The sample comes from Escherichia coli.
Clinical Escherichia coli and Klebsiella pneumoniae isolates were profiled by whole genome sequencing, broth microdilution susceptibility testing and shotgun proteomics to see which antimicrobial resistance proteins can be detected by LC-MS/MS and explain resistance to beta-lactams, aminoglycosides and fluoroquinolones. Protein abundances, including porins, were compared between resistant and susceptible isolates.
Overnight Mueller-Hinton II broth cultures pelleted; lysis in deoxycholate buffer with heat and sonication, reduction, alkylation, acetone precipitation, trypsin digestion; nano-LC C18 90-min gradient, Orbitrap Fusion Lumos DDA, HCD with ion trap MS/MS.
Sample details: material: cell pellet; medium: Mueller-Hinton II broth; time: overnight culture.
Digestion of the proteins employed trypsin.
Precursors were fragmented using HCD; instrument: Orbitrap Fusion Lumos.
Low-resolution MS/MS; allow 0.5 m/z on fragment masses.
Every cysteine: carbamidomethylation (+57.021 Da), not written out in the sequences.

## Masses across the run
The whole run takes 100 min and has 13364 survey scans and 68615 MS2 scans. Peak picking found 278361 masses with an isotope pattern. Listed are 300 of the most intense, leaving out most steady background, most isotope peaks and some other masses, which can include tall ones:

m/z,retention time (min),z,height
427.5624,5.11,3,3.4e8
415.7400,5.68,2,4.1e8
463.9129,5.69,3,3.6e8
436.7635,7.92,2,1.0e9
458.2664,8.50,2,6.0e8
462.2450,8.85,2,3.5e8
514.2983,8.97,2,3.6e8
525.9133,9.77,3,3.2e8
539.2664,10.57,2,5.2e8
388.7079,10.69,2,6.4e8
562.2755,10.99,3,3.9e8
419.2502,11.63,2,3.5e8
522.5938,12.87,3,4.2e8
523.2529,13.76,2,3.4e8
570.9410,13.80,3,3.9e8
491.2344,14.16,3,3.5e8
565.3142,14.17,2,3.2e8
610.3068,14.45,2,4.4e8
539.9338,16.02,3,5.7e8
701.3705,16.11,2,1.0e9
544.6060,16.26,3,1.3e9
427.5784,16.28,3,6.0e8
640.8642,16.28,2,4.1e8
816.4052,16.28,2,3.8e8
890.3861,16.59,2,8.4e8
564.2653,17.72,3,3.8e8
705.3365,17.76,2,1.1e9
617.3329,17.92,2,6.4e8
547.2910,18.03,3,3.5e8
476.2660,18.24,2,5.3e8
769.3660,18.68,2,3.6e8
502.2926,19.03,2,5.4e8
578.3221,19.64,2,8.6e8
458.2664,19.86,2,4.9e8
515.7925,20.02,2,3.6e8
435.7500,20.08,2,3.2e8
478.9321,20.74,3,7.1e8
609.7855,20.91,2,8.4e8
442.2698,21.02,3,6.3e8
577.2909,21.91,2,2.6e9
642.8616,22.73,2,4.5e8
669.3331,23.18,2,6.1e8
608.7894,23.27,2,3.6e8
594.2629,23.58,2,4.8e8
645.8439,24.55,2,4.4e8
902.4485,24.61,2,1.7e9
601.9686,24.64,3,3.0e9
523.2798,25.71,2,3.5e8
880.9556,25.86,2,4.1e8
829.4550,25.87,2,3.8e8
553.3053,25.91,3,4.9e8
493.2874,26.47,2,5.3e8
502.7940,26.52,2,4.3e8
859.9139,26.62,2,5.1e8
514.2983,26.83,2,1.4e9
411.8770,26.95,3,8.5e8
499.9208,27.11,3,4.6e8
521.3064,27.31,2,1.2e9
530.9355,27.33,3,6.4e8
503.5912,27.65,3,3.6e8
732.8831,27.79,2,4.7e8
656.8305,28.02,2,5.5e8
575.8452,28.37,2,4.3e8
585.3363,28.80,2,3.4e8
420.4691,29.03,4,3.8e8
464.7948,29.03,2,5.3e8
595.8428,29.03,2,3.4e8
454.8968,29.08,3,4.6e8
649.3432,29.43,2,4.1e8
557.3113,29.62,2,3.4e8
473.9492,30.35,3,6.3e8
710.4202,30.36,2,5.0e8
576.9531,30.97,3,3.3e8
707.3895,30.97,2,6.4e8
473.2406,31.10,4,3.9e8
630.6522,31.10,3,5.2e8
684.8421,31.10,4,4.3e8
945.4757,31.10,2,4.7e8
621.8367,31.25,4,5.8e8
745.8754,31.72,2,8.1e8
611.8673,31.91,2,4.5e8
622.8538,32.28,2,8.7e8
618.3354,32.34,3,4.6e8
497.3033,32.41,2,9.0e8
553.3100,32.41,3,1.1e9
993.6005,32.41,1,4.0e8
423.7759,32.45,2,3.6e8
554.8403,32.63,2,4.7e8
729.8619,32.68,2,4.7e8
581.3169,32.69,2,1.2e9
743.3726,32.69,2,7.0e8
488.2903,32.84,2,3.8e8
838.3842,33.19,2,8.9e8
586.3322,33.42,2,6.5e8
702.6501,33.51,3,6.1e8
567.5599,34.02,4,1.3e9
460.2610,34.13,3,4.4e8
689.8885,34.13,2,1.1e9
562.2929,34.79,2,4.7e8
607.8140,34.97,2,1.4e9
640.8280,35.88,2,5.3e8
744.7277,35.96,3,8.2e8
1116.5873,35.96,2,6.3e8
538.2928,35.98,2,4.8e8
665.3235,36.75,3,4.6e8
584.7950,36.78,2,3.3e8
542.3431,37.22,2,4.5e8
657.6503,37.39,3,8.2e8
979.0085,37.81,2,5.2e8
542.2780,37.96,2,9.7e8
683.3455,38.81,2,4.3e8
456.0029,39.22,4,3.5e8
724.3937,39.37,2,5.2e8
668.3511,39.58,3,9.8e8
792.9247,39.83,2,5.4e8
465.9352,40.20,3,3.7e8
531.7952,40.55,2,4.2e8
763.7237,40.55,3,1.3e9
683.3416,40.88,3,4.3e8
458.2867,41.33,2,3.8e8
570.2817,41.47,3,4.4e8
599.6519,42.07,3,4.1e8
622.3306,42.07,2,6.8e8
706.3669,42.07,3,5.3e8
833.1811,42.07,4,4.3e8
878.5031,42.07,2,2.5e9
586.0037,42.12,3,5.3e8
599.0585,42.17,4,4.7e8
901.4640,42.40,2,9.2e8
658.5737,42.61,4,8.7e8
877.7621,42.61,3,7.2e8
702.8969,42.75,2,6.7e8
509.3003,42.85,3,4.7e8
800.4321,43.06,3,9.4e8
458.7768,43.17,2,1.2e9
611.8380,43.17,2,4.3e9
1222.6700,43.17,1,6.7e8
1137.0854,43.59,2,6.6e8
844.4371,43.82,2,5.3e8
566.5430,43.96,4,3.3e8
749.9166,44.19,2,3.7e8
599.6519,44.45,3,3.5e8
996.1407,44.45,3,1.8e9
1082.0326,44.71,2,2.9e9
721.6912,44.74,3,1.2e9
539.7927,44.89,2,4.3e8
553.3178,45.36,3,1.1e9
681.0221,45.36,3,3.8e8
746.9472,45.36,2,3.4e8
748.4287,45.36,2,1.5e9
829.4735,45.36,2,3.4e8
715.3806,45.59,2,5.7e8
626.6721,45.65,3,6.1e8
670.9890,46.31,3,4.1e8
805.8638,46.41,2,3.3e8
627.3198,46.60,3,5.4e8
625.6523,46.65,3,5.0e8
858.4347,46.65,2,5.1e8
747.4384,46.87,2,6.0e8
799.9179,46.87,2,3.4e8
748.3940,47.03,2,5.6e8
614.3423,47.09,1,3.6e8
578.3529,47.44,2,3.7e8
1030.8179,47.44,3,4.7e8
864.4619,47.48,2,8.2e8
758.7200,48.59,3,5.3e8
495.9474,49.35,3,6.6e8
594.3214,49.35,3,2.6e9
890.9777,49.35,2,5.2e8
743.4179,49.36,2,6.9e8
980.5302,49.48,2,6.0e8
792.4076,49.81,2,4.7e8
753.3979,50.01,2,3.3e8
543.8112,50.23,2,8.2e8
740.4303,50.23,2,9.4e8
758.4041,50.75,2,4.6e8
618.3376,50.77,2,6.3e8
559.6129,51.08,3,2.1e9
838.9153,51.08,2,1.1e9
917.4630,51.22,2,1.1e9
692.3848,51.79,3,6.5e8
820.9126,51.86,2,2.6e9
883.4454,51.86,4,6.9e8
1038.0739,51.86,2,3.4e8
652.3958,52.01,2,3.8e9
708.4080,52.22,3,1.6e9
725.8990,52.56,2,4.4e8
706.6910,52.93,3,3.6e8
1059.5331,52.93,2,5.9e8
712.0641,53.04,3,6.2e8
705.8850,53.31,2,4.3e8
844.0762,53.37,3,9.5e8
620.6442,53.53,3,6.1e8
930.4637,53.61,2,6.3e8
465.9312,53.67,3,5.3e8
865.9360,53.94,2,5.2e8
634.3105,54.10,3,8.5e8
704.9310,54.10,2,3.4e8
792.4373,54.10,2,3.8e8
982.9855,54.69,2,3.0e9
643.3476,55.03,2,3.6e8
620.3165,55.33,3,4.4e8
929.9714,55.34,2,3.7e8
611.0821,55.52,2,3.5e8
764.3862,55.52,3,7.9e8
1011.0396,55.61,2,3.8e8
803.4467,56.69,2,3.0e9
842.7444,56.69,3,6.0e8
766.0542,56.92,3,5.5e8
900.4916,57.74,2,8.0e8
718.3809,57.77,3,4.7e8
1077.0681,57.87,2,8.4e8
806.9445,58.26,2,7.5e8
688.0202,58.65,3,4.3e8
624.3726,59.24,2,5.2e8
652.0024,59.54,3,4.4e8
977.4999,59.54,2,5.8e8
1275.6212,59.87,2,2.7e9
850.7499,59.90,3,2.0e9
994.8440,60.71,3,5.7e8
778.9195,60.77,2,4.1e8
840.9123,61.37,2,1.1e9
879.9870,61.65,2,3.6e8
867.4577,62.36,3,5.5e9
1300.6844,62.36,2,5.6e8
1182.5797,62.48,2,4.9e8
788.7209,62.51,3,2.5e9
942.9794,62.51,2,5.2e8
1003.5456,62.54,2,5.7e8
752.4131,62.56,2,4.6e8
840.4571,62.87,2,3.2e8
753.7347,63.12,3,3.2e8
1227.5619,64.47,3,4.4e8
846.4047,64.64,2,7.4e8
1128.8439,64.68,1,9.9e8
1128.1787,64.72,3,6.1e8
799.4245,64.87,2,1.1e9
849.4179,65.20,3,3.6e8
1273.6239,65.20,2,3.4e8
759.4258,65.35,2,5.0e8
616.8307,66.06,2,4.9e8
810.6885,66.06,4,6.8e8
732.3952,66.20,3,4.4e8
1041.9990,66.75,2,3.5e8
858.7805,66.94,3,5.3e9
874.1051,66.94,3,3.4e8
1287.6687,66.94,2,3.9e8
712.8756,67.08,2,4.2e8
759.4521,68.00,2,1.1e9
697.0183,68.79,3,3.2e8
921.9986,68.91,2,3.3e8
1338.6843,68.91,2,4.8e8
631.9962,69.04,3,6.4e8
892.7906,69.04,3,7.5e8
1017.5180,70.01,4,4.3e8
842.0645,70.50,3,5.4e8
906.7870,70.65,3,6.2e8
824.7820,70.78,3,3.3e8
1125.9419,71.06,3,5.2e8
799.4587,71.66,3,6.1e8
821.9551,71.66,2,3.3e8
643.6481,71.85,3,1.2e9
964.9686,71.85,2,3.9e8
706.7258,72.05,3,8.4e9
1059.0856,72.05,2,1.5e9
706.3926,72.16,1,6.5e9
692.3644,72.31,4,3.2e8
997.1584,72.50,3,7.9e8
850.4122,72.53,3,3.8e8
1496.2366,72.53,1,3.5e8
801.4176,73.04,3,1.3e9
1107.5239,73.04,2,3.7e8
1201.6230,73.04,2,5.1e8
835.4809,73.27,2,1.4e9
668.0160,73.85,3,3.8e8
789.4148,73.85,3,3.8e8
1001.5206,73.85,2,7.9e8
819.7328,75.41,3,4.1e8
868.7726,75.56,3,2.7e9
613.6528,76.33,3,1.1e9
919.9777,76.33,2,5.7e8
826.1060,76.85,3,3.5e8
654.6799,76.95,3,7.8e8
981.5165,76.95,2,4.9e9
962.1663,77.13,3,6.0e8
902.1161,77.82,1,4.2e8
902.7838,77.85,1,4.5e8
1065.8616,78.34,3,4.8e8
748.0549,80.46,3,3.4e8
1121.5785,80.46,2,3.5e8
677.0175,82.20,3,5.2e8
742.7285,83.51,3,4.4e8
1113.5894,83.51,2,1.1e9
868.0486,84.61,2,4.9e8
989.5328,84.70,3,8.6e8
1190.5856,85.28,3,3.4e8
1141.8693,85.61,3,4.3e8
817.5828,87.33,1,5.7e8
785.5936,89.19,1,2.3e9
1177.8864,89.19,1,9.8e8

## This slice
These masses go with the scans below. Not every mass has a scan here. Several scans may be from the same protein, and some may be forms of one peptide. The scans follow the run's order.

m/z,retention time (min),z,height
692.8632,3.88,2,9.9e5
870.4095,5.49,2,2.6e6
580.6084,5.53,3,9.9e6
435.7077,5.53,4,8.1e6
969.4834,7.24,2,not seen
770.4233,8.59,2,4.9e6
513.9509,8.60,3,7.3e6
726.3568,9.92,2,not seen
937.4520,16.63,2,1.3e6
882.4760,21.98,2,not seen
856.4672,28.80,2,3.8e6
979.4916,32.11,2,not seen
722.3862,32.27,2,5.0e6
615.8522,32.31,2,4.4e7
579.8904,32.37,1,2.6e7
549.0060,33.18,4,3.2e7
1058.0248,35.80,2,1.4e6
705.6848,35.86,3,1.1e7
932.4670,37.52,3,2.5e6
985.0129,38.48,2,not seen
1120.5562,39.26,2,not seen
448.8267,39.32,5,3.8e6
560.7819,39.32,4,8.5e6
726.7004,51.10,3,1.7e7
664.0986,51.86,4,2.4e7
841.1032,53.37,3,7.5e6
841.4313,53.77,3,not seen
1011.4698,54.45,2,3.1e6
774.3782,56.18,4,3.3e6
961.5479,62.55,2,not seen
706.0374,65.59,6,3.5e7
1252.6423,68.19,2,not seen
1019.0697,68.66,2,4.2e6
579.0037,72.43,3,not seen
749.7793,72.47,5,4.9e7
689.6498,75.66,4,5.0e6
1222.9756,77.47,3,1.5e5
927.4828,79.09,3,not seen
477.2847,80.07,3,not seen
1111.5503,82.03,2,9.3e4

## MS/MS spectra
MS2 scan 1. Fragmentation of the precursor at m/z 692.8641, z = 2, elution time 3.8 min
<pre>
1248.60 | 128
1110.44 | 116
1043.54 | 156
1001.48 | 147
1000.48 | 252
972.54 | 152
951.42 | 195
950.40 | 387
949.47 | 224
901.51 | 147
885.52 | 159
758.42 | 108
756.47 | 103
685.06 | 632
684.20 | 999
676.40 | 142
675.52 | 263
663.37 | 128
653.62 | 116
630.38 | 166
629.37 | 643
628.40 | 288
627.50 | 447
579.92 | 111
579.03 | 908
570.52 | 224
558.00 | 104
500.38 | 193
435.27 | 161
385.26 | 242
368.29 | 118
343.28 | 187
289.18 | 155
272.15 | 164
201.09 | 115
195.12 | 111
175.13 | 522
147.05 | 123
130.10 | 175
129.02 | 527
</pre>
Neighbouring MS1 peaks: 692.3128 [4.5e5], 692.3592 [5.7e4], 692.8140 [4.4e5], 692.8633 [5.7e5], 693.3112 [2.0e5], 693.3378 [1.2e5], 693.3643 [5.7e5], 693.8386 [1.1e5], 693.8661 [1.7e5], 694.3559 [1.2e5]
ID: IDRDEENKPIR
How sure: 99%
Matched peaks:
175.13	y1
627.50	y5
756.47	y6
885.52	y7
579.03	y9++
500.38	b4
629.37	b5
758.42	b6
201.09	a2
972.54	a8
368.29	y3-NH3 or b3-NH3
385.26	b3 or y3
1000.48	b8 or y8
684.20	precursor-H2O++
630.38	b5 isotope

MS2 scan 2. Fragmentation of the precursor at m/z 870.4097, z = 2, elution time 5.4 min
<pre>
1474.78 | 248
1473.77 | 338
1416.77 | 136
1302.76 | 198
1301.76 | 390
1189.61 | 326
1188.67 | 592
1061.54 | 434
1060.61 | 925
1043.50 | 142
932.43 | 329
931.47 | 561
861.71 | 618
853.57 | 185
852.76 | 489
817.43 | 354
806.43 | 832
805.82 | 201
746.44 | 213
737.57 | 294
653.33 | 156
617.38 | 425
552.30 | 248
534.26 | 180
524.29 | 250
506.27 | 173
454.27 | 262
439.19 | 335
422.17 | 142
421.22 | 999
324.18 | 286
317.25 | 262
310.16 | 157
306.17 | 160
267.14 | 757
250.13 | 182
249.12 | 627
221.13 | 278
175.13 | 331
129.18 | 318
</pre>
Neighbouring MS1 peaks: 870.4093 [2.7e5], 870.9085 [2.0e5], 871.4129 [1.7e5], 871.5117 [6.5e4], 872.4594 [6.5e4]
ID: EHGDLKENAEYHAAR
How sure: 99%
Matched peaks:
175.13	y1
317.25	y3
454.27	y4
617.38	y5
746.44	y6
817.43	y7
931.47	y8
1060.61	y9
1188.67	y10
1301.76	y11
1416.77	y12
1473.77	y13
737.57	y13++
805.82	y14++
267.14	b2
324.18	b3
439.19	b4
552.30	b5
1043.50	y9-NH3
249.12	b2-H2O
306.17	b3-H2O
421.22	b4-H2O
534.26	b5-H2O
524.29	a5
861.71	precursor-H2O++
422.17	b4-H2O isotope
932.43	y8 isotope
1061.54	y9 isotope
1189.61	y10 isotope
1302.76	y11 isotope
1474.78	y13 isotope

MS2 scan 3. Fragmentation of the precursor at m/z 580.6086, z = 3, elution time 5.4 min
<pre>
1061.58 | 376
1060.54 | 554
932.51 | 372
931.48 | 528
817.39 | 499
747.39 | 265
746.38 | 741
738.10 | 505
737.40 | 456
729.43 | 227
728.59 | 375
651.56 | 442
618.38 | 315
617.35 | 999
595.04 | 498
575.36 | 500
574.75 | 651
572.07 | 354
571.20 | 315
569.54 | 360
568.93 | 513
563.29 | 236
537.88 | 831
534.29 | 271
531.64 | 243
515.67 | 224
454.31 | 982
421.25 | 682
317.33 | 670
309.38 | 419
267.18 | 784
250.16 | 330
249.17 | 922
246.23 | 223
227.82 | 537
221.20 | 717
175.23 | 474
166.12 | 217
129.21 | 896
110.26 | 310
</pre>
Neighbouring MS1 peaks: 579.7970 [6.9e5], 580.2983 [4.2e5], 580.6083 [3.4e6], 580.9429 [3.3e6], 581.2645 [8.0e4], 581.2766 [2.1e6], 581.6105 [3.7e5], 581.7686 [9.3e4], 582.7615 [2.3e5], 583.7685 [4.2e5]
Same neutral mass as scan 2, in a different charge state and at about the same time. Shared peaks include scan 2's y3, y4, y5, y6, y7, y8, y9 and y13++.
ID: EHGDLKENAEYHAAR
How sure: 99%
Matched peaks:
175.23	y1
246.23	y2
317.33	y3
454.31	y4
617.35	y5
309.38	y5++
746.38	y6
817.39	y7
931.48	y8
1060.54	y9
595.04	y10++
651.56	y11++
737.40	y13++
537.88	y14+++
267.18	b2
531.64	y14-H2O+++
249.17	b2-H2O
534.29	b5-H2O
574.75	precursor-H2O+++
110.26	imm. H
618.38	y5 isotope
747.39	y6 isotope
932.51	y8 isotope
1061.58	y9 isotope

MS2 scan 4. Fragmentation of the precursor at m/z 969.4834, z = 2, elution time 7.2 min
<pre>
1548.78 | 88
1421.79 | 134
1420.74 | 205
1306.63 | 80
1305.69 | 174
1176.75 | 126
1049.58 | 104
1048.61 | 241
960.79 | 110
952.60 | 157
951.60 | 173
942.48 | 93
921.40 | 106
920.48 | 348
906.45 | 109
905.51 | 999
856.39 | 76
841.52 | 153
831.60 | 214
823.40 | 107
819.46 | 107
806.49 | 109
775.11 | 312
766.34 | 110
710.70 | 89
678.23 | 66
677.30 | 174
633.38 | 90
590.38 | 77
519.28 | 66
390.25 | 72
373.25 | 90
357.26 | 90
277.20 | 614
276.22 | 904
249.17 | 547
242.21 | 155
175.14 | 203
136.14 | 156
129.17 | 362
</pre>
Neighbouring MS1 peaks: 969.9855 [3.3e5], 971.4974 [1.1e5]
ID: YIIKDEQKNESAQDTR
How sure: 99%
Matched peaks:
175.14	y1
276.22	y2
519.28	y4
590.38	y5
677.30	y6
806.49	y7
920.48	y8
1048.61	y9
1176.75	y10
1305.69	y11
1420.74	y12
1548.78	y13
775.11	y13++
831.60	y14++
390.25	b3
633.38	b5
249.17	a2
373.25	y3-H2O or b3-NH3
710.70	b12++ or y12++
960.79	precursor-H2O++
678.23	y6 isotope
921.40	y8 isotope
1049.58	y9 isotope
1306.63	y11 isotope
1421.79	y12 isotope

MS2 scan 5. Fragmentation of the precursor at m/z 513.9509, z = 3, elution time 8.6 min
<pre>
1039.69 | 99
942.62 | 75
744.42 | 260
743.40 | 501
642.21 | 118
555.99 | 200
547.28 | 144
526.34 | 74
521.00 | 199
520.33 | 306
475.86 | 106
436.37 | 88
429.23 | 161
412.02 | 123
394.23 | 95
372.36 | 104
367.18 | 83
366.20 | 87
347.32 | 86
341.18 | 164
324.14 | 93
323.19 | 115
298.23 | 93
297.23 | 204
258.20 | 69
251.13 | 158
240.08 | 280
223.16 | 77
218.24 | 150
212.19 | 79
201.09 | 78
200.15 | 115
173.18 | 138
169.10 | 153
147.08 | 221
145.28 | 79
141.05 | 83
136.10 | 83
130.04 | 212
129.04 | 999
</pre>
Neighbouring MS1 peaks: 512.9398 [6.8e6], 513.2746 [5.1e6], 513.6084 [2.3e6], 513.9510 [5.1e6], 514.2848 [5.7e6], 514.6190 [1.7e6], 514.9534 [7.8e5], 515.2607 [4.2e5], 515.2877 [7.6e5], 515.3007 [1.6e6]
ID: EQTAAPAKPVTVEAK
How sure: 99%
Matched peaks:
147.08	y1
218.24	y2
547.28	y5
743.40	y7
372.36	y7++
436.37	y8++
942.62	y9
1039.69	y10
520.33	y10++
555.99	y11++
642.21	y13++
258.20	b2
251.13	b5++
129.04	y1-H2O
200.15	y2-H2O
429.23	y4-NH3
240.08	b2-H2O
341.18	b3-H2O or y10-H2O+++
347.32	y3 or y10+++
744.42	y7 isotope

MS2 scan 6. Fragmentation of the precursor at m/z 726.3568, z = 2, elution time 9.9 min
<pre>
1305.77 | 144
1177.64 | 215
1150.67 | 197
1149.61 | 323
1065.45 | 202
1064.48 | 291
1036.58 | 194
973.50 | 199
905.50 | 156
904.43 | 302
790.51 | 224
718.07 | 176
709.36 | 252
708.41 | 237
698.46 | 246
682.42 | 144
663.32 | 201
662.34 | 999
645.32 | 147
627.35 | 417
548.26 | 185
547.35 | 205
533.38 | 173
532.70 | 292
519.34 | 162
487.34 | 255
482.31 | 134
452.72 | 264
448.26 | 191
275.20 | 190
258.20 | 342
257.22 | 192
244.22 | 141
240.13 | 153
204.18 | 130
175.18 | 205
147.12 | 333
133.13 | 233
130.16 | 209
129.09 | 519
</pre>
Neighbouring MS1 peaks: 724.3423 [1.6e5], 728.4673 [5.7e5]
ID: RYQVDQNCLQK
How sure: 99%
Matched peaks:
147.12	y1
275.20	y2
548.26	y4
662.34	y5
790.51	y6
448.26	b3
547.35	b4
904.43	b7
452.72	b7++
1064.48	b8
1177.64	b9
1305.77	b10
257.22	y2-H2O
258.20	y2-NH3
519.34	a4
1149.61	a9
129.09	a1 or y1-H2O
645.32	b5-NH3 or y5-NH3
663.32	y5 isotope
1065.45	b8 isotope

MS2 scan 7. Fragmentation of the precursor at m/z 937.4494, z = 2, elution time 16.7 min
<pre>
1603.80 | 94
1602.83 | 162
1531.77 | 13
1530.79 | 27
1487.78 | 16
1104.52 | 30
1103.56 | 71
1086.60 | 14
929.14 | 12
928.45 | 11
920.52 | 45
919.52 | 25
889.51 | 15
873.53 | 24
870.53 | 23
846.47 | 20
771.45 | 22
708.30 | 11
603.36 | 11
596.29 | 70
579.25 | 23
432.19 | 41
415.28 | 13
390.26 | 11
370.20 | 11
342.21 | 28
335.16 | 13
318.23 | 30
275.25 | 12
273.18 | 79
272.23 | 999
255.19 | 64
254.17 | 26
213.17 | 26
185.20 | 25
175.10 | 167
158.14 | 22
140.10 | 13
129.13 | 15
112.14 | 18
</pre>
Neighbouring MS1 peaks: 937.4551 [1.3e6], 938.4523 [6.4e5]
ID: ATSEQSERVDALAEDPR
How sure: 90%
Matched peaks:
175.10	y1
272.23	y2
771.45	y7
889.51	b8
1103.56	b10
1487.78	b14
1602.83	b15
158.14	y1-NH3
254.17	y2-H2O
255.19	y2-NH3
370.20	y3-NH3
1104.52	b10 isotope
1603.80	b15 isotope

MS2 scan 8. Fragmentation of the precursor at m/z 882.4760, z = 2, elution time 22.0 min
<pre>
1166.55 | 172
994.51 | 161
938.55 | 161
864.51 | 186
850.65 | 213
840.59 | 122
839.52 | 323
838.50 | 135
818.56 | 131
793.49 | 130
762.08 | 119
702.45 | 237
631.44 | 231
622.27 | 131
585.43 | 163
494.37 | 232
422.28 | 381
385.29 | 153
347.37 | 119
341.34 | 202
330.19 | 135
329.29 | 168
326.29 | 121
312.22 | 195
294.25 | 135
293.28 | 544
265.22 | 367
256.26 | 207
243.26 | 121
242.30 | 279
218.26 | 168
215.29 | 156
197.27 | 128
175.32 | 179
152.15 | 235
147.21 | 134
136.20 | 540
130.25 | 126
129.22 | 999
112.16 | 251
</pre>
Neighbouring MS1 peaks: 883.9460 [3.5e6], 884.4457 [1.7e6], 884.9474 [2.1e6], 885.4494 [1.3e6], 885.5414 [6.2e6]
ID: IKVEDQLVHAHFEAK
How sure: 99%
Matched peaks:
147.21	y1
218.26	y2
347.37	y3
494.37	y4
631.44	y5
702.45	y6
839.52	y7
938.55	y8
762.08	y13++
242.30	b2
341.34	b3
585.43	b5
129.22	y1-H2O
329.29	y3-H2O
840.59	y7 isotope

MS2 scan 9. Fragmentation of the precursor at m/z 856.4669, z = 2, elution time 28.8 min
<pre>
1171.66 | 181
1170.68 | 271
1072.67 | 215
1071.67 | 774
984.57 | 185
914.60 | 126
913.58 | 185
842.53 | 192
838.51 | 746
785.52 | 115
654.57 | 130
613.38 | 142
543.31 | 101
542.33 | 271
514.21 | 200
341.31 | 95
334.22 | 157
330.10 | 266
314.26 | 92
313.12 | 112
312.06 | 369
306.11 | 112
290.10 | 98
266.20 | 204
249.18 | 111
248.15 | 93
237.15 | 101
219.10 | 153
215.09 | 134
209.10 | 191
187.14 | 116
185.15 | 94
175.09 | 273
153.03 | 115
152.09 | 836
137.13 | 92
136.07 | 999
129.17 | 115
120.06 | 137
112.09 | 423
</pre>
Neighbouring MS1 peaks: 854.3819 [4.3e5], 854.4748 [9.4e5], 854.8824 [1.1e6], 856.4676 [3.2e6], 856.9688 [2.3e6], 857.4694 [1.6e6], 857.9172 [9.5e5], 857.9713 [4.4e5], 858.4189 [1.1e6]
ID: YIGAHVSAAGGLANAAIR
How sure: 99%
Matched peaks:
175.09	y1
785.52	y8
842.53	y9
913.58	y10
1071.67	y12
1170.68	y13
654.57	y14++
334.22	b3
542.33	b5
341.31	y3-H2O
249.18	a2
306.11	a3
613.38	a6
984.57	y11 or b11
543.31	b5 isotope
914.60	y10 isotope
1072.67	y12 isotope
1171.66	y13 isotope

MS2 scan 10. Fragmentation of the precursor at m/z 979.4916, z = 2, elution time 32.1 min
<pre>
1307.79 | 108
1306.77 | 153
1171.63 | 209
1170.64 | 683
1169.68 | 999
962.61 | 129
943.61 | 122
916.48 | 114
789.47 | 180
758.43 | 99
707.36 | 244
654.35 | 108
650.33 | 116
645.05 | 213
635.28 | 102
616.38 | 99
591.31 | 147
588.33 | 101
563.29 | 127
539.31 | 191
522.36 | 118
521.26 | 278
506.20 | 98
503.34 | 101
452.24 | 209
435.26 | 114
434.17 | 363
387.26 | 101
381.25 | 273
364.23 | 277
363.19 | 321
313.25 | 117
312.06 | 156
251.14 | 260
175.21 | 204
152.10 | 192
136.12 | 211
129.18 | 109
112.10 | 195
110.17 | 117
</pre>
ID: [Gln->pyro-Glu]-QPATASLHPENAGIAVNER
How sure: 99%
Matched peaks:
175.21	y1
588.33	y5
758.43	y7
943.61	y9
1169.68	y11
1306.77	y12
112.10	b1
381.25	b4
452.24	b5
539.31	b6
789.47	b8
645.05	y12-H2O++
363.19	b4-H2O
434.17	b5-H2O
521.26	b6-H2O
635.28	b7-NH3
110.17	imm. H
1170.64	y11 isotope
1307.79	y12 isotope

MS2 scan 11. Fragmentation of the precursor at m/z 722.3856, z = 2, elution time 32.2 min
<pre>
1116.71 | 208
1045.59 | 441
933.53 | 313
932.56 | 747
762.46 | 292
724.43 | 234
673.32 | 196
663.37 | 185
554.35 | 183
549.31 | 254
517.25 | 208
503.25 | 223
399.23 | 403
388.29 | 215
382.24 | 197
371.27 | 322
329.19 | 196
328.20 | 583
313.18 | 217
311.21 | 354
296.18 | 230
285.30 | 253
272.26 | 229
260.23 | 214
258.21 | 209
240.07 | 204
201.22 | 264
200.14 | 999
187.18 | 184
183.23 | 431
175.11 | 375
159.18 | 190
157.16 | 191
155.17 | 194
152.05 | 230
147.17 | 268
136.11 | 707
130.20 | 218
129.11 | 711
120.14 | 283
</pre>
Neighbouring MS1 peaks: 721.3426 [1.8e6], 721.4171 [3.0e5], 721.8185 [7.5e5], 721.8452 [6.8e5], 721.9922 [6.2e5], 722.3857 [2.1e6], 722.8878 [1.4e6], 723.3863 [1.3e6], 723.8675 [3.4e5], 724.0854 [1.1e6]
ID: AQQAIGLNMEQIK
How sure: 99%
Matched peaks:
147.17	y1
260.23	y2
388.29	y3
517.25	y4
762.46	y6
932.56	y8
1045.59	y9
1116.71	y10
200.14	b2
328.20	b3
399.23	b4
129.11	y1-H2O
311.21	b3-NH3
382.24	b4-NH3
371.27	a4 or y3-NH3
933.53	y8 isotope

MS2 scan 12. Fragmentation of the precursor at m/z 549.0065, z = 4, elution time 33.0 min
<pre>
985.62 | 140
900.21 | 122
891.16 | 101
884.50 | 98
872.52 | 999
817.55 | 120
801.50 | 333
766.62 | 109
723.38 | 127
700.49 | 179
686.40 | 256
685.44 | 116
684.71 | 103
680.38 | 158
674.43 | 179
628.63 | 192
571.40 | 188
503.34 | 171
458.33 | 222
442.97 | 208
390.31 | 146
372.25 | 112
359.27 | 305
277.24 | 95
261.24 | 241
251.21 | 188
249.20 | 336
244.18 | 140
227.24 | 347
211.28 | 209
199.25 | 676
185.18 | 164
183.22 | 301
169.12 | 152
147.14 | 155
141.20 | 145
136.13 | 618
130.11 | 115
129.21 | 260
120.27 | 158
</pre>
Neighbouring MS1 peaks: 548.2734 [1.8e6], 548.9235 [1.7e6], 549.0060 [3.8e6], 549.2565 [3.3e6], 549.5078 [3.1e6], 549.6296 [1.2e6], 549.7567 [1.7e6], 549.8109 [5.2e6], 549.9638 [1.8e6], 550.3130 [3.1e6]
ID: unassigned

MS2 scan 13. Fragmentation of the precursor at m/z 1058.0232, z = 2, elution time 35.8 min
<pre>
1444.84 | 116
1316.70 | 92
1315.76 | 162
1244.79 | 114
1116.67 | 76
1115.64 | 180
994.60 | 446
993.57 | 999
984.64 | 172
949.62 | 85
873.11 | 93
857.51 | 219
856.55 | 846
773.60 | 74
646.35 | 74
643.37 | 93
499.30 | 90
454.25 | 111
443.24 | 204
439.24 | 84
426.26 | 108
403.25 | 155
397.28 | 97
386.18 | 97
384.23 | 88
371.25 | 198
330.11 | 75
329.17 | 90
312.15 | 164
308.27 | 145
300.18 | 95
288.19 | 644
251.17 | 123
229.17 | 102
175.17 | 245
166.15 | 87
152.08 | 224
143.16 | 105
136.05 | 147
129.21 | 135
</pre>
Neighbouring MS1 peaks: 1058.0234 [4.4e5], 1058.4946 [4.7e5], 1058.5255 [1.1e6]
ID: AALDAGATEAEMKPIQDDIR
How sure: 99%
Matched peaks:
175.17	y1
288.19	y2
403.25	y3
646.35	y5
856.55	y7
984.64	y8
1115.64	y9
1244.79	y10
1315.76	y11
1444.84	y12
773.60	y13++
873.11	y16++
143.16	b2
371.25	b4
499.30	b6
386.18	y3-NH3
643.37	a8
857.51	y7 isotope
1116.67	y9 isotope
1316.70	y11 isotope

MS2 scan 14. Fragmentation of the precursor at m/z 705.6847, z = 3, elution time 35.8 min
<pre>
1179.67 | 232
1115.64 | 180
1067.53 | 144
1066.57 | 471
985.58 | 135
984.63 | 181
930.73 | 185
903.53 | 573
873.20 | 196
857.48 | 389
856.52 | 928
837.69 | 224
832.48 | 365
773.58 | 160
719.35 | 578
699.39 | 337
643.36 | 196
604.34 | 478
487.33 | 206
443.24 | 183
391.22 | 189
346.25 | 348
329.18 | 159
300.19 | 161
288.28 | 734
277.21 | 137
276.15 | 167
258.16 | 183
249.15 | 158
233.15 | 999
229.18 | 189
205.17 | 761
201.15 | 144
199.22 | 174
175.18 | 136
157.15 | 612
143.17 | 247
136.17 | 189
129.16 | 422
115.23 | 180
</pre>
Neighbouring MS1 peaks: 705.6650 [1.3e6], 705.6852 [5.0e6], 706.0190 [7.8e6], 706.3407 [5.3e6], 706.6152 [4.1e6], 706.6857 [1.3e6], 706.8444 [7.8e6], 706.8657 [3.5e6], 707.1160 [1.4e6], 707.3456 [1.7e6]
The same neutral mass as scan 13, at another charge and at about the same time. Recurring here: scan 13's b2, y1, y2, y7, y8, y9, y13++ and y16++.
ID: AALDAGATEAEMKPIQDDIR
How sure: 99%
Matched peaks:
175.18	y1
288.28	y2
856.52	y7
984.63	y8
1115.64	y9
773.58	y13++
837.69	y15++
873.20	y16++
930.73	y17++
143.17	b2
157.15	y1-H2O
115.23	a2
643.36	a8
857.48	y7 isotope
985.58	y8 isotope

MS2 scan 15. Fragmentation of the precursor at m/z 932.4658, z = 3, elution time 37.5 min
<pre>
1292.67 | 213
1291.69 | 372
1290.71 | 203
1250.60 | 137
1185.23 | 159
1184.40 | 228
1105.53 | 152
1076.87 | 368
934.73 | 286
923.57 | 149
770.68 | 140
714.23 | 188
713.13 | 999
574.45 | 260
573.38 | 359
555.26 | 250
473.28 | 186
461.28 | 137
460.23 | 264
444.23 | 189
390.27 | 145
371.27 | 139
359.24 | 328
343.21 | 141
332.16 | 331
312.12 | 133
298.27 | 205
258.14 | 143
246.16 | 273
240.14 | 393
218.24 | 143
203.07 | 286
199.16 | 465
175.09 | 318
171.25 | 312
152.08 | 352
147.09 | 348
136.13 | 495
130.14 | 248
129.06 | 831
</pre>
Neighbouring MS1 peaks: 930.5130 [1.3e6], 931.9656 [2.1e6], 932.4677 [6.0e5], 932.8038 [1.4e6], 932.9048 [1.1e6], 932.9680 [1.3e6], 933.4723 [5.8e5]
ID: unidentified

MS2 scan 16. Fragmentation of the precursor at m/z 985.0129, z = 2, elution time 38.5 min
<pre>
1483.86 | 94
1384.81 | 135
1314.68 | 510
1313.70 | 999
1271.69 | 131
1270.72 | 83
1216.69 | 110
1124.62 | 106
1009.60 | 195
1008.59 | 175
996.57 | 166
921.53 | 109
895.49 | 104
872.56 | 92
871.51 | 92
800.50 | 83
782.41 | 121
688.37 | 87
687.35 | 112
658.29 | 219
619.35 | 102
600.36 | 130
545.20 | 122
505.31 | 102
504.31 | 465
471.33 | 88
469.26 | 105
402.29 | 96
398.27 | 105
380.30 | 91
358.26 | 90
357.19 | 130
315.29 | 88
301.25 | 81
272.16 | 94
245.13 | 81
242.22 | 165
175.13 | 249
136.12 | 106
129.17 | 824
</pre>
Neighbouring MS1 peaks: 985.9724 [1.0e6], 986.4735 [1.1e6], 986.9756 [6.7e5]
ID: ATGASVVLFDHALSPAQER
How sure: 90%
Matched peaks:
175.13	y1
600.36	y5
687.35	y6
800.50	y7
871.51	y8
1008.59	y9
1270.72	y11
301.25	b4
469.26	b6-H2O
782.41	y7-H2O or y14-H2O++

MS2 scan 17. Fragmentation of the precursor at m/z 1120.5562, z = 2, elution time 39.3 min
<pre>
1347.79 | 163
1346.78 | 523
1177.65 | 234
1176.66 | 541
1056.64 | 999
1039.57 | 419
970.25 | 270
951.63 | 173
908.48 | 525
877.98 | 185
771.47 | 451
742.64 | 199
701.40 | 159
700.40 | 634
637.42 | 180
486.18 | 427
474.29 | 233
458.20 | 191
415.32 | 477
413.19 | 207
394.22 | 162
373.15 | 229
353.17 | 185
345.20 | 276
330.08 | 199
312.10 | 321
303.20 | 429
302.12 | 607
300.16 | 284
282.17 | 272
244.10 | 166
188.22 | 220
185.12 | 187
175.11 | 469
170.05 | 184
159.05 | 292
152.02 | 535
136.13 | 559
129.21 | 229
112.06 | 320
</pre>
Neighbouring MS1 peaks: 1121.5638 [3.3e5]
ID: WDLAIASHGIHMHAPEEGLR
How sure: 99%
Matched peaks:
175.11	y1
345.20	y3
474.29	y4
700.40	y6
771.47	y7
908.48	y8
1039.57	y9
1176.66	y10
1346.78	y12
742.64	y13++
877.98	y16++
970.25	y18++
302.12	b2
415.32	b3
486.18	b4
951.63	b9
458.20	a4
701.40	y6 isotope
1177.65	y10 isotope
1347.79	y12 isotope

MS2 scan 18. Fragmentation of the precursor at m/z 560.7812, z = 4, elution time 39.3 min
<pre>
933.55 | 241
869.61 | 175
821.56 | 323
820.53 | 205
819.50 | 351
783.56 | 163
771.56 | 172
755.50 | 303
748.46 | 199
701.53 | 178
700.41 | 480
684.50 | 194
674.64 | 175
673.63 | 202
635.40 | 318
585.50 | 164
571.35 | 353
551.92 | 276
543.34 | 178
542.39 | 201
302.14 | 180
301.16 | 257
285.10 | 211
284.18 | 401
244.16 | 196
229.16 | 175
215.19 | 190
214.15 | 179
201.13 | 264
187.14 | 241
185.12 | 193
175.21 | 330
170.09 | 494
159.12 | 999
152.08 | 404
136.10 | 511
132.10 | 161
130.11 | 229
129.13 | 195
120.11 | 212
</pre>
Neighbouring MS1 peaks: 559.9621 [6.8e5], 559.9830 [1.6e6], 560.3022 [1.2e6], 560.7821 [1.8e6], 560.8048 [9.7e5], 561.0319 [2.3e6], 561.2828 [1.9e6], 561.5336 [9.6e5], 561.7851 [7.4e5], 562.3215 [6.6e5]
ID: WDLAIASHGIHMHAPEEGLR
How sure: 90%
Matched peaks:
175.21	y1
700.41	y6
821.56	y15++
819.50	b15++
284.18	b2-H2O
933.55	b9-H2O
159.12	imm. W
701.53	y6 isotope

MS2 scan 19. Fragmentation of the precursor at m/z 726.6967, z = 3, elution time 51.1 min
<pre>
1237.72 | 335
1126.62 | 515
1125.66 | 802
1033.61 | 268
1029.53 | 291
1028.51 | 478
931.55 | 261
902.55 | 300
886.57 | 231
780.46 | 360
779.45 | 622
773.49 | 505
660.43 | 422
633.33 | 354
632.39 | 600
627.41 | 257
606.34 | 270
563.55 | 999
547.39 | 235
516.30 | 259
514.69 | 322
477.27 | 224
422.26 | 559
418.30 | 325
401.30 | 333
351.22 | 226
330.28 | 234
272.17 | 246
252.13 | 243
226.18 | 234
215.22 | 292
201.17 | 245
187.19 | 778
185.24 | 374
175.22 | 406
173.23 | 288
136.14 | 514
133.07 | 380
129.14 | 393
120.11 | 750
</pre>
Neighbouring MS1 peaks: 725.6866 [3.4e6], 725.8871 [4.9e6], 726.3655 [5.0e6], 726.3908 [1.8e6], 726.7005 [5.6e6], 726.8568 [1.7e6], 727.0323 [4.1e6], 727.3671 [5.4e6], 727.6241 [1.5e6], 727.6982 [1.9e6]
ID: HNVAPIFICPPNADDDLLR picked at isotope +1
How sure: 85%
Matched peaks:
175.22	y1
401.30	y3
201.17	y3++
516.30	y4
931.55	y8
1028.51	y9
514.69	y9++
1125.66	y10
563.55	y10++
773.49	y13++
252.13	b2
351.22	b3
422.26	b4
632.39	b6
779.45	b7
120.11	imm. F
780.46	b7 isotope
1029.53	y9 isotope
1126.62	y10 isotope

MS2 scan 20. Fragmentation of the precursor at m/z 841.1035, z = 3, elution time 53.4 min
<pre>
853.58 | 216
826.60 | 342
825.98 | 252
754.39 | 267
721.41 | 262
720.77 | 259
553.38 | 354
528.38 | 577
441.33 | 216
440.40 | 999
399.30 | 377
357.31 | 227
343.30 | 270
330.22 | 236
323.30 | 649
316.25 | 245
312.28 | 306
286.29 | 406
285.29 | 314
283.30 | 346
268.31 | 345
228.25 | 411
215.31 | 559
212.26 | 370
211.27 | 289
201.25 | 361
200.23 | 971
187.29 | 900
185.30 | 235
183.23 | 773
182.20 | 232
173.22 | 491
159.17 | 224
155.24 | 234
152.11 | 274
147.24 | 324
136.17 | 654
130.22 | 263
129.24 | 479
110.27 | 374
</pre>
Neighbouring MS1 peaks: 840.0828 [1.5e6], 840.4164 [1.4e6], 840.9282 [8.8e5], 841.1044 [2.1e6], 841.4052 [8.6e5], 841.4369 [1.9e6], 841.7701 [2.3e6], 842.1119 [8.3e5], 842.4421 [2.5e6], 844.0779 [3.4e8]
ID: QVGMATLAVPIHNAEEAFNPNAVK
How sure: 90%
Matched peaks:
147.24	y1
159.17	y3++
528.38	y5
720.77	y13++
825.98	y15++
228.25	b2
285.29	b3
129.24	y1-H2O
211.27	b2-NH3
754.39	b8-H2O
853.58	b9-H2O
200.23	a2
110.27	imm. H

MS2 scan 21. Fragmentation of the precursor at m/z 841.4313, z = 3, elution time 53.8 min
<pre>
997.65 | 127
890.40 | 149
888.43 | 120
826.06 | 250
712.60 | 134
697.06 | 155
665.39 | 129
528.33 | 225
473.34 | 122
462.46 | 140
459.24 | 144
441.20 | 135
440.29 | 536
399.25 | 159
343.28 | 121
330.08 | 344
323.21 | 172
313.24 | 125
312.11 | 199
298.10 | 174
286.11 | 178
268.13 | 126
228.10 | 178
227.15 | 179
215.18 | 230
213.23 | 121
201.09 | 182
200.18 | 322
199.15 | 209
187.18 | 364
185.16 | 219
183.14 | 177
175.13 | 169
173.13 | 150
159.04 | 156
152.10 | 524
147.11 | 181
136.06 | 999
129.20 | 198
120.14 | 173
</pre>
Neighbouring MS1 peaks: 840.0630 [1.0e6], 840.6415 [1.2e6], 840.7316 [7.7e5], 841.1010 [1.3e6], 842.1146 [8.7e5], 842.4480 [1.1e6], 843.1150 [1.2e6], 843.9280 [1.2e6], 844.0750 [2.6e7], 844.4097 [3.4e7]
ID: no peptide assigned

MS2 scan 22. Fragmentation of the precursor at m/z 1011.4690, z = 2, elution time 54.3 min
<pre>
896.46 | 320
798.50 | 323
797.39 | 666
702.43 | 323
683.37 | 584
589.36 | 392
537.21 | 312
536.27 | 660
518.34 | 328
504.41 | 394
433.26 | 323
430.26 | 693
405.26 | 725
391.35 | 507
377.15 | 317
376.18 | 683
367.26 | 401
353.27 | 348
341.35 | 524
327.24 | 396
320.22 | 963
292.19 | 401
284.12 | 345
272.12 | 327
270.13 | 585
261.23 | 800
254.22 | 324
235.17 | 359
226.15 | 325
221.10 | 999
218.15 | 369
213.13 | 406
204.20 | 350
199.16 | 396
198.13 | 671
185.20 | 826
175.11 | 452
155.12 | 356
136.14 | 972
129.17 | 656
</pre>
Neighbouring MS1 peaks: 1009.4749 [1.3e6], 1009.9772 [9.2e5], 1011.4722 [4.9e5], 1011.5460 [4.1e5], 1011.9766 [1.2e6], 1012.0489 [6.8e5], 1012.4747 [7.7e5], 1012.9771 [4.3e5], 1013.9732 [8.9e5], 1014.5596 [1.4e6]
ID: YGVIALGDSSYVNFCN[Deamidated]GGK
How sure: 98%
Matched peaks:
204.20	y2
261.23	y3
376.18	y4
536.27	y5
683.37	y6
797.39	y7
896.46	y8
221.10	b2
320.22	b3
433.26	b4
504.41	b5
129.17	y1-H2O
292.19	a3
537.21	y5 isotope
798.50	y7 isotope

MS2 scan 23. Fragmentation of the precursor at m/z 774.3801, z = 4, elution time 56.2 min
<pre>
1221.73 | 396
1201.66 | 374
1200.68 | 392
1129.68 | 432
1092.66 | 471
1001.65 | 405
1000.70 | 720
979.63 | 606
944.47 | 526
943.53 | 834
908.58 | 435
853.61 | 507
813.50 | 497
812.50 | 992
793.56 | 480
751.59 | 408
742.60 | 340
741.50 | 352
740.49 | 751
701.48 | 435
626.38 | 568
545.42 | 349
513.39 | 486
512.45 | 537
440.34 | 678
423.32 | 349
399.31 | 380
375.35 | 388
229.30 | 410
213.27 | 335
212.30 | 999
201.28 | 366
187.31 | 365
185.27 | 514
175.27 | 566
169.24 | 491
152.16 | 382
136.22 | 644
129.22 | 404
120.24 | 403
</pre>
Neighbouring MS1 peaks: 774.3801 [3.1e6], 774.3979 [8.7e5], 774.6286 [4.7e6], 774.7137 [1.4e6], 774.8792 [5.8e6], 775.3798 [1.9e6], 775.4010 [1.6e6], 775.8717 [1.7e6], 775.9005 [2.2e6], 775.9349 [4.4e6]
ID: NFHNLADMPNIDVIDGQAEFINNHSLR
How sure: 50%
Other candidates: NFHNLADMPNIDVINGQAEFINNHSLR picked at isotope +1 (40%)
Another sequence also explains some of the peaks.
Matched peaks for the leading candidate:
175.27	y1
375.35	y3
512.45	y4
740.49	y6
853.61	y7
1000.70	y8
1129.68	y9
1200.68	y10
399.31	b3
812.50	b7
943.53	b8
626.38	y5 or b5
120.24	imm. F
813.50	b7 isotope
944.47	b8 isotope
1001.65	y8 isotope
1201.66	y10 isotope

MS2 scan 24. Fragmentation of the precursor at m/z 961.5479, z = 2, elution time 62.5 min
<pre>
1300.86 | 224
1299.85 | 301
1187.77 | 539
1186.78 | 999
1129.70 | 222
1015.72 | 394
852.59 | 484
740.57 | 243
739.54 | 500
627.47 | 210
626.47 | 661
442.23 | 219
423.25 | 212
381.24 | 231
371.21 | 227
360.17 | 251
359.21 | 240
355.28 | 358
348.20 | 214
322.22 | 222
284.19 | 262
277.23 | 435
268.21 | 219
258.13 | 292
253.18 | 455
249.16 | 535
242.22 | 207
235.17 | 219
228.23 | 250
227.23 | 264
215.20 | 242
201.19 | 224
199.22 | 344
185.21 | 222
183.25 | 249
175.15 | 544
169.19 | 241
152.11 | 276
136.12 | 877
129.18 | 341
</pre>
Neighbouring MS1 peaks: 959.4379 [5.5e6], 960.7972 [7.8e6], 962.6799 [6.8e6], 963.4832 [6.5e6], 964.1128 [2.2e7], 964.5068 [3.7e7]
ID: IYASSTIGNYILPAVIAR
How sure: 90%
Matched peaks:
175.15	y1
359.21	y3
626.47	y6
739.54	y7
852.59	y8
1015.72	y9
1129.70	y10
1186.78	y11
1299.85	y12
277.23	b2
348.20	b3
249.16	a2
136.12	imm. Y
627.47	y6 isotope
740.57	y7 isotope
1187.77	y11 isotope
1300.86	y12 isotope

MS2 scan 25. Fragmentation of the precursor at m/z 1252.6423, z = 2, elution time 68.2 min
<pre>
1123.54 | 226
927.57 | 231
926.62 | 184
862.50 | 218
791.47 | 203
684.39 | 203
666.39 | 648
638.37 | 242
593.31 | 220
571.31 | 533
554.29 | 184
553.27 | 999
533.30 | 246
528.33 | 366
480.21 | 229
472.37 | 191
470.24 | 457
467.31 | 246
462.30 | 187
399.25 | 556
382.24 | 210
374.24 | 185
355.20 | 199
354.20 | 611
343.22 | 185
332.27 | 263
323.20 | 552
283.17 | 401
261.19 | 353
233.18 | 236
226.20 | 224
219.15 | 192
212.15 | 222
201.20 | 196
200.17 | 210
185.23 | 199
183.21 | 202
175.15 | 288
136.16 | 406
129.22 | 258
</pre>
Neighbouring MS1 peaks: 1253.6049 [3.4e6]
ID: [Gln->pyro-Glu]-QVGMATLAVPIHNAEEAFNPNAVK
How sure: 60%
Matched peaks:
528.33	y5
399.25	b4
470.24	b5
571.31	b6
684.39	b7
129.22	y1-H2O
382.24	b4-NH3
553.27	b6-H2O
666.39	b7-H2O
183.21	a2

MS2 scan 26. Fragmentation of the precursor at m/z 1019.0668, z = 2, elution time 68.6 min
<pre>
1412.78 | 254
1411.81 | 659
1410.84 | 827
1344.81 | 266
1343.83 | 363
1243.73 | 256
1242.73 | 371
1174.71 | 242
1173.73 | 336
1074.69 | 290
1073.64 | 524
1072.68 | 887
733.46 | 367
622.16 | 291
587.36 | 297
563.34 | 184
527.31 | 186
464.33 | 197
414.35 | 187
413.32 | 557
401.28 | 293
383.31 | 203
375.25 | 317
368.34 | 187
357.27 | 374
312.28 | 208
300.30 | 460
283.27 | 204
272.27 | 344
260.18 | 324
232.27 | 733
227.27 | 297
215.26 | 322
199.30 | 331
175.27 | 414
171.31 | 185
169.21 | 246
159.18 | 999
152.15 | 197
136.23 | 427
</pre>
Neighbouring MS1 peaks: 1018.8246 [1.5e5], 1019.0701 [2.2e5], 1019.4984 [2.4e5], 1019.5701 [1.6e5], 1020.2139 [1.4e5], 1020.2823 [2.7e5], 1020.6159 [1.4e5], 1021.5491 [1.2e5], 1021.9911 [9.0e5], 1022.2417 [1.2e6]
ID: LIWLTPAPANNTWTIAVR
How sure: 90%
Matched peaks:
175.27	y1
1074.69	y9
1242.73	y11
622.16	y11++
1410.84	y13
227.27	b2
413.32	b3
1173.73	b11-H2O
199.30	a2
159.18	imm. W
414.35	b3 isotope
1243.73	y11 isotope
1411.81	y13 isotope

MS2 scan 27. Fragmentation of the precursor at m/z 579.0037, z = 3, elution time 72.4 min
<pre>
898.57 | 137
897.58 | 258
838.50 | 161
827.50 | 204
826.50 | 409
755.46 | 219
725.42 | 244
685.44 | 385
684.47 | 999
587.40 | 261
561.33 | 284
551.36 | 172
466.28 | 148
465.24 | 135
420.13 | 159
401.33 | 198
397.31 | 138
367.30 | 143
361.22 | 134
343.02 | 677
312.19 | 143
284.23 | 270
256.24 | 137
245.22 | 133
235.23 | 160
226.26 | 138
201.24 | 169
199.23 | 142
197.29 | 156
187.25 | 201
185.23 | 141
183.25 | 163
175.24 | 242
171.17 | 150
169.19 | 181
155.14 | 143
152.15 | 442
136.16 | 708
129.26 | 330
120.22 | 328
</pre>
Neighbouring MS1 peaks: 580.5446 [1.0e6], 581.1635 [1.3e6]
ID: GPVTLEQLAAAPWILR
How sure: 99%
Matched peaks:
175.24	y1
401.33	y3
201.24	y3++
587.40	y4
684.47	y5
343.02	y5++
755.46	y6
826.50	y7
897.58	y8
155.14	b2
725.42	b7
838.50	b8
226.26	a3
685.44	y5 isotope
827.50	y7 isotope
898.57	y8 isotope

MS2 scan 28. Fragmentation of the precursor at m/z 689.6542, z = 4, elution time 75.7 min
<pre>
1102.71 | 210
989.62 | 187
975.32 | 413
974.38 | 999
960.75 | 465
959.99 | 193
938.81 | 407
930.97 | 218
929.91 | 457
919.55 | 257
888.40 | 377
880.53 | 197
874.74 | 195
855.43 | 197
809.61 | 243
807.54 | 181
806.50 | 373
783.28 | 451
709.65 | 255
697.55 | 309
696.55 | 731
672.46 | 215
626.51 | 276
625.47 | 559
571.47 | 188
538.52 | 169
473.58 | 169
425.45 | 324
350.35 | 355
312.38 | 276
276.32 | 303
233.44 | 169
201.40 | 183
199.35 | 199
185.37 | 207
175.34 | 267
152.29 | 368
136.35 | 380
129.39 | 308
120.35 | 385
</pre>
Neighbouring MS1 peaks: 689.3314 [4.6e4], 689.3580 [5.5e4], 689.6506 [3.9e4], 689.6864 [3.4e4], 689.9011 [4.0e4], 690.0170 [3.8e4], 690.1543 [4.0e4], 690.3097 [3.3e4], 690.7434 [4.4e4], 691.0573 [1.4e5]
ID: [Gln->pyro-Glu]-QRPVNLDLQTIRFPITAIASILHR
How sure: 90%
Matched peaks:
175.34	y1
312.38	y2
425.45	y3
538.52	y4
625.47	y5
696.55	y6
809.61	y7
880.53	y8
806.50	b7
919.55	b8
709.65	b12++
473.58	b12+++
783.28	b13++
888.40	b15++
938.81	b16++
974.38	b17++
855.43	y15++ or b23-H2O+++
120.35	imm. F
626.51	y5 isotope
697.55	y6 isotope
807.54	b7 isotope

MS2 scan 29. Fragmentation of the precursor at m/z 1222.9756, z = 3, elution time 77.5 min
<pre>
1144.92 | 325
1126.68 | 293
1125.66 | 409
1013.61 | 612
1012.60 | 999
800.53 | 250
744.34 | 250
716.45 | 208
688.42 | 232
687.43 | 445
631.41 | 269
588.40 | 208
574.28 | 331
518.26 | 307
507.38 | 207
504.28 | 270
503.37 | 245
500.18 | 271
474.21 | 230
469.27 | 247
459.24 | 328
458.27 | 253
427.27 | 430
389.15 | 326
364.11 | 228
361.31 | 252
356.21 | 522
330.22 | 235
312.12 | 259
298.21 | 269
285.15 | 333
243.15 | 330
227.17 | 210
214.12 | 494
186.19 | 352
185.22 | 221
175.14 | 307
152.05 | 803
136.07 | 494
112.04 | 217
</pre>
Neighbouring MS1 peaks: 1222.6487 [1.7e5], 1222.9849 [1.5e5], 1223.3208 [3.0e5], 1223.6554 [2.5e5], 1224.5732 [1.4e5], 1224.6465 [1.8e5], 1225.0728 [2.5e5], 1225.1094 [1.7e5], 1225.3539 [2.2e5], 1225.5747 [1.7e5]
ID: VNATTGQPLSFELLLPASSNSQWVLPFQHSLQR picked at isotope +1
How sure: 80%
Matched peaks:
175.14	y1
152.05	y2++
503.37	y4
458.27	y7++
1012.60	y8
1125.66	y9
214.12	b2
285.15	b3
469.27	b5-H2O
186.19	a2
459.24	a5
1013.61	y8 isotope
1126.68	y9 isotope

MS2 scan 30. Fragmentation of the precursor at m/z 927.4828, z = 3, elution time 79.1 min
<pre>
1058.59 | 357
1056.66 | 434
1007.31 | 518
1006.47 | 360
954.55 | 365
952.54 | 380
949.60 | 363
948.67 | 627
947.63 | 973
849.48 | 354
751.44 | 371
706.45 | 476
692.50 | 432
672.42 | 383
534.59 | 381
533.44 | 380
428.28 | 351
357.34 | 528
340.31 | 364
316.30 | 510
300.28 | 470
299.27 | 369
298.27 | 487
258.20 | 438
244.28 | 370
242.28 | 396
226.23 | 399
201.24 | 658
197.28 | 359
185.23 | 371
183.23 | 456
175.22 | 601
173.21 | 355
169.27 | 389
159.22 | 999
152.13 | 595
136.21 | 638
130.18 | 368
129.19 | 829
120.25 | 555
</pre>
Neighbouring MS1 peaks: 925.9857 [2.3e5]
ID: ESVLKEYPQMAQWLQPVFASLDAK picked at isotope +2
How sure: 60%
Matched peaks:
533.44	y5
751.44	y7
947.63	y9
316.30	b3
849.48	b7
129.19	y1-H2O
120.25	imm. F
136.21	imm. Y
159.22	imm. W
948.67	y9 isotope

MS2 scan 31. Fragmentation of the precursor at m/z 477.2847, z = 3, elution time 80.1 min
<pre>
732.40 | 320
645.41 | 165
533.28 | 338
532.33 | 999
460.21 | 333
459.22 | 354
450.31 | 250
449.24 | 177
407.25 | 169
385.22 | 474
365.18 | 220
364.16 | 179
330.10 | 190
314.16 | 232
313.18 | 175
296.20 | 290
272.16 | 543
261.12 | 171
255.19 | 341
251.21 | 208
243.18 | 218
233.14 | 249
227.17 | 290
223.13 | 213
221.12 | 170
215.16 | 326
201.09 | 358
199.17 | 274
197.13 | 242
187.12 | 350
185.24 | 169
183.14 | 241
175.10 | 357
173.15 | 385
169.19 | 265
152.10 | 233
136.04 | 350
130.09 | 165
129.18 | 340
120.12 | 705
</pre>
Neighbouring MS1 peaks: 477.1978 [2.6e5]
ID: VTILEAASLFLPR
How sure: 99%
Matched peaks:
175.10	y1
272.16	y2
385.22	y3
532.33	y4
645.41	y5
732.40	y6
201.09	b2
183.14	b2-H2O
296.20	b3-H2O
173.15	a2
314.16	b3 or b6++
120.12	imm. F
533.28	y4 isotope

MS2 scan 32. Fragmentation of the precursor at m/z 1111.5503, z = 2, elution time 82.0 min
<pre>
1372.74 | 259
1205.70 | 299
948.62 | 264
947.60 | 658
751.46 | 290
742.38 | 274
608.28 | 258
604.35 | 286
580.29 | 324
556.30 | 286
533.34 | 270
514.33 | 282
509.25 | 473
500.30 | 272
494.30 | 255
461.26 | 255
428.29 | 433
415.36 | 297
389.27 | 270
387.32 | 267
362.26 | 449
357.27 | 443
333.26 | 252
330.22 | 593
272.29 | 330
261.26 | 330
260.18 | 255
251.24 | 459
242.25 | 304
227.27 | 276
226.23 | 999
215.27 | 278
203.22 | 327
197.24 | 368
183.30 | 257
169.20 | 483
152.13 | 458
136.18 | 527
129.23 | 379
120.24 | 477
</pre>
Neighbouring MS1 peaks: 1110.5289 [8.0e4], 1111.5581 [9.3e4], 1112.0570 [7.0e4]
ID: EYPQMAQWLQPVFASLDAK
How sure: 90%
Matched peaks:
333.26	y3
533.34	y5
604.35	y6
751.46	y7
947.60	y9
1372.74	b11
129.23	y1-H2O
500.30	b4-H2O
362.26	a3
120.24	imm. F
136.18	imm. Y
948.62	y9 isotope

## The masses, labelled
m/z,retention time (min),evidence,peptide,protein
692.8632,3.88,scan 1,IDRDEENKPIR,a variant or close relative of hflX
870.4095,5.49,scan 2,EHGDLKENAEYHAAR,greA
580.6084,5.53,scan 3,EHGDLKENAEYHAAR,greA
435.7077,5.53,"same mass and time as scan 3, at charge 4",EHGDLKENAEYHAAR,greA
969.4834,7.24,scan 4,YIIKDEQKNESAQDTR,yejA
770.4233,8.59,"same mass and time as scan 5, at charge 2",EQTAAPAKPVTVEAK,nrfA
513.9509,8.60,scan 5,EQTAAPAKPVTVEAK,nrfA
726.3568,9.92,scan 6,RYQVDQNCLQK,eptA
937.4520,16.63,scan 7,ATSEQSERVDALAEDPR,nrfA
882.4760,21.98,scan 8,IKVEDQLVHAHFEAK,nrfA
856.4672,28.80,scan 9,YIGAHVSAAGGLANAAIR,nfo
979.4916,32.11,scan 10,[Gln->pyro-Glu]-QPATASLHPENAGIAVNER,rclA
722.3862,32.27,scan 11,AQQAIGLNMEQIK,nrfA
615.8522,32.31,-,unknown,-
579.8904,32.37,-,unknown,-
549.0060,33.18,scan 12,unknown,-
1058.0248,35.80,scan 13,AALDAGATEAEMKPIQDDIR,nrfA
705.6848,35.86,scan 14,AALDAGATEAEMKPIQDDIR,nrfA
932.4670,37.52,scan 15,unknown,-
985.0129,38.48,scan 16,ATGASVVLFDHALSPAQER,hflX
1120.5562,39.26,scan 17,WDLAIASHGIHMHAPEEGLR,nrfA
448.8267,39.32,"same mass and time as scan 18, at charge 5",WDLAIASHGIHMHAPEEGLR,nrfA
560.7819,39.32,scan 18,WDLAIASHGIHMHAPEEGLR,nrfA
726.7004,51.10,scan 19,HNVAPIFICPPNADDDLLR picked at isotope +1,trpA
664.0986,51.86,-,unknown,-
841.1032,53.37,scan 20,QVGMATLAVPIHNAEEAFNPNAVK,kdsB
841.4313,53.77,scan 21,unknown,-
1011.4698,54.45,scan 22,YGVIALGDSSYVNFCN[Deamidated]GGK,yqcA
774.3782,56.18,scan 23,NFHNLADMPNIDVIDGQAEFINNHSLR (only a guess),"rclA, if the peptide is right"
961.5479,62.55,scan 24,IYASSTIGNYILPAVIAR,yeiE
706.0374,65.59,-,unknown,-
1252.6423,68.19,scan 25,[Gln->pyro-Glu]-QVGMATLAVPIHNAEEAFNPNAVK (uncertain),"kdsB, if the peptide is right"
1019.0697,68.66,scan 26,LIWLTPAPANNTWTIAVR,osmF
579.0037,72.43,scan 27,GPVTLEQLAAAPWILR,yeiE
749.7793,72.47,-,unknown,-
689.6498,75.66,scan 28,[Gln->pyro-Glu]-QRPVNLDLQTIRFPITAIASILHR,sdhC
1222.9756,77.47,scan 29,VNATTGQPLSFELLLPASSNSQWVLPFQHSLQR picked at isotope +1 (uncertain),"yejA, if the peptide is right"
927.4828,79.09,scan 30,ESVLKEYPQMAQWLQPVFASLDAK picked at isotope +2 (uncertain),"osmF, if the peptide is right"
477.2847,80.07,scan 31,VTILEAASLFLPR,rclA
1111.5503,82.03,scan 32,EYPQMAQWLQPVFASLDAK,osmF

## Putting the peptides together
- Scans 1 and 16: 2 peptides of GTPase HflX (hflX, P25519) or of its close relatives.
- Scans 5, 7, 8, 11, 13, 14, 17 and 18: 6 peptides of Cytochrome c-552 (nrfA, P0ABL0). These scans cover residues 27-41, 58-74, 341-375, 381-400 and 440-452 of its 478 residues.
- Scans 10 and 31: 2 peptides of Probable pyridine nucleotide-disulfide oxidoreductase RclA (rclA, P77212). These scans cover residues 184-196 and 253-271 of its 441 residues. Scan 23 may belong here too.
- Scans 24 and 27: 2 peptides of Uncharacterized HTH-type transcriptional regulator YeiE (yeiE, P0ACR6). These scans cover residues 93-110 and 176-191 of its 293 residues.
- Scans 26 and 32: 2 peptides of ABC transporter periplasmic binding protein (osmF, Q8X669). These scans cover residues 118-135 and 256-274 of its 305 residues. Scan 30 may belong here too.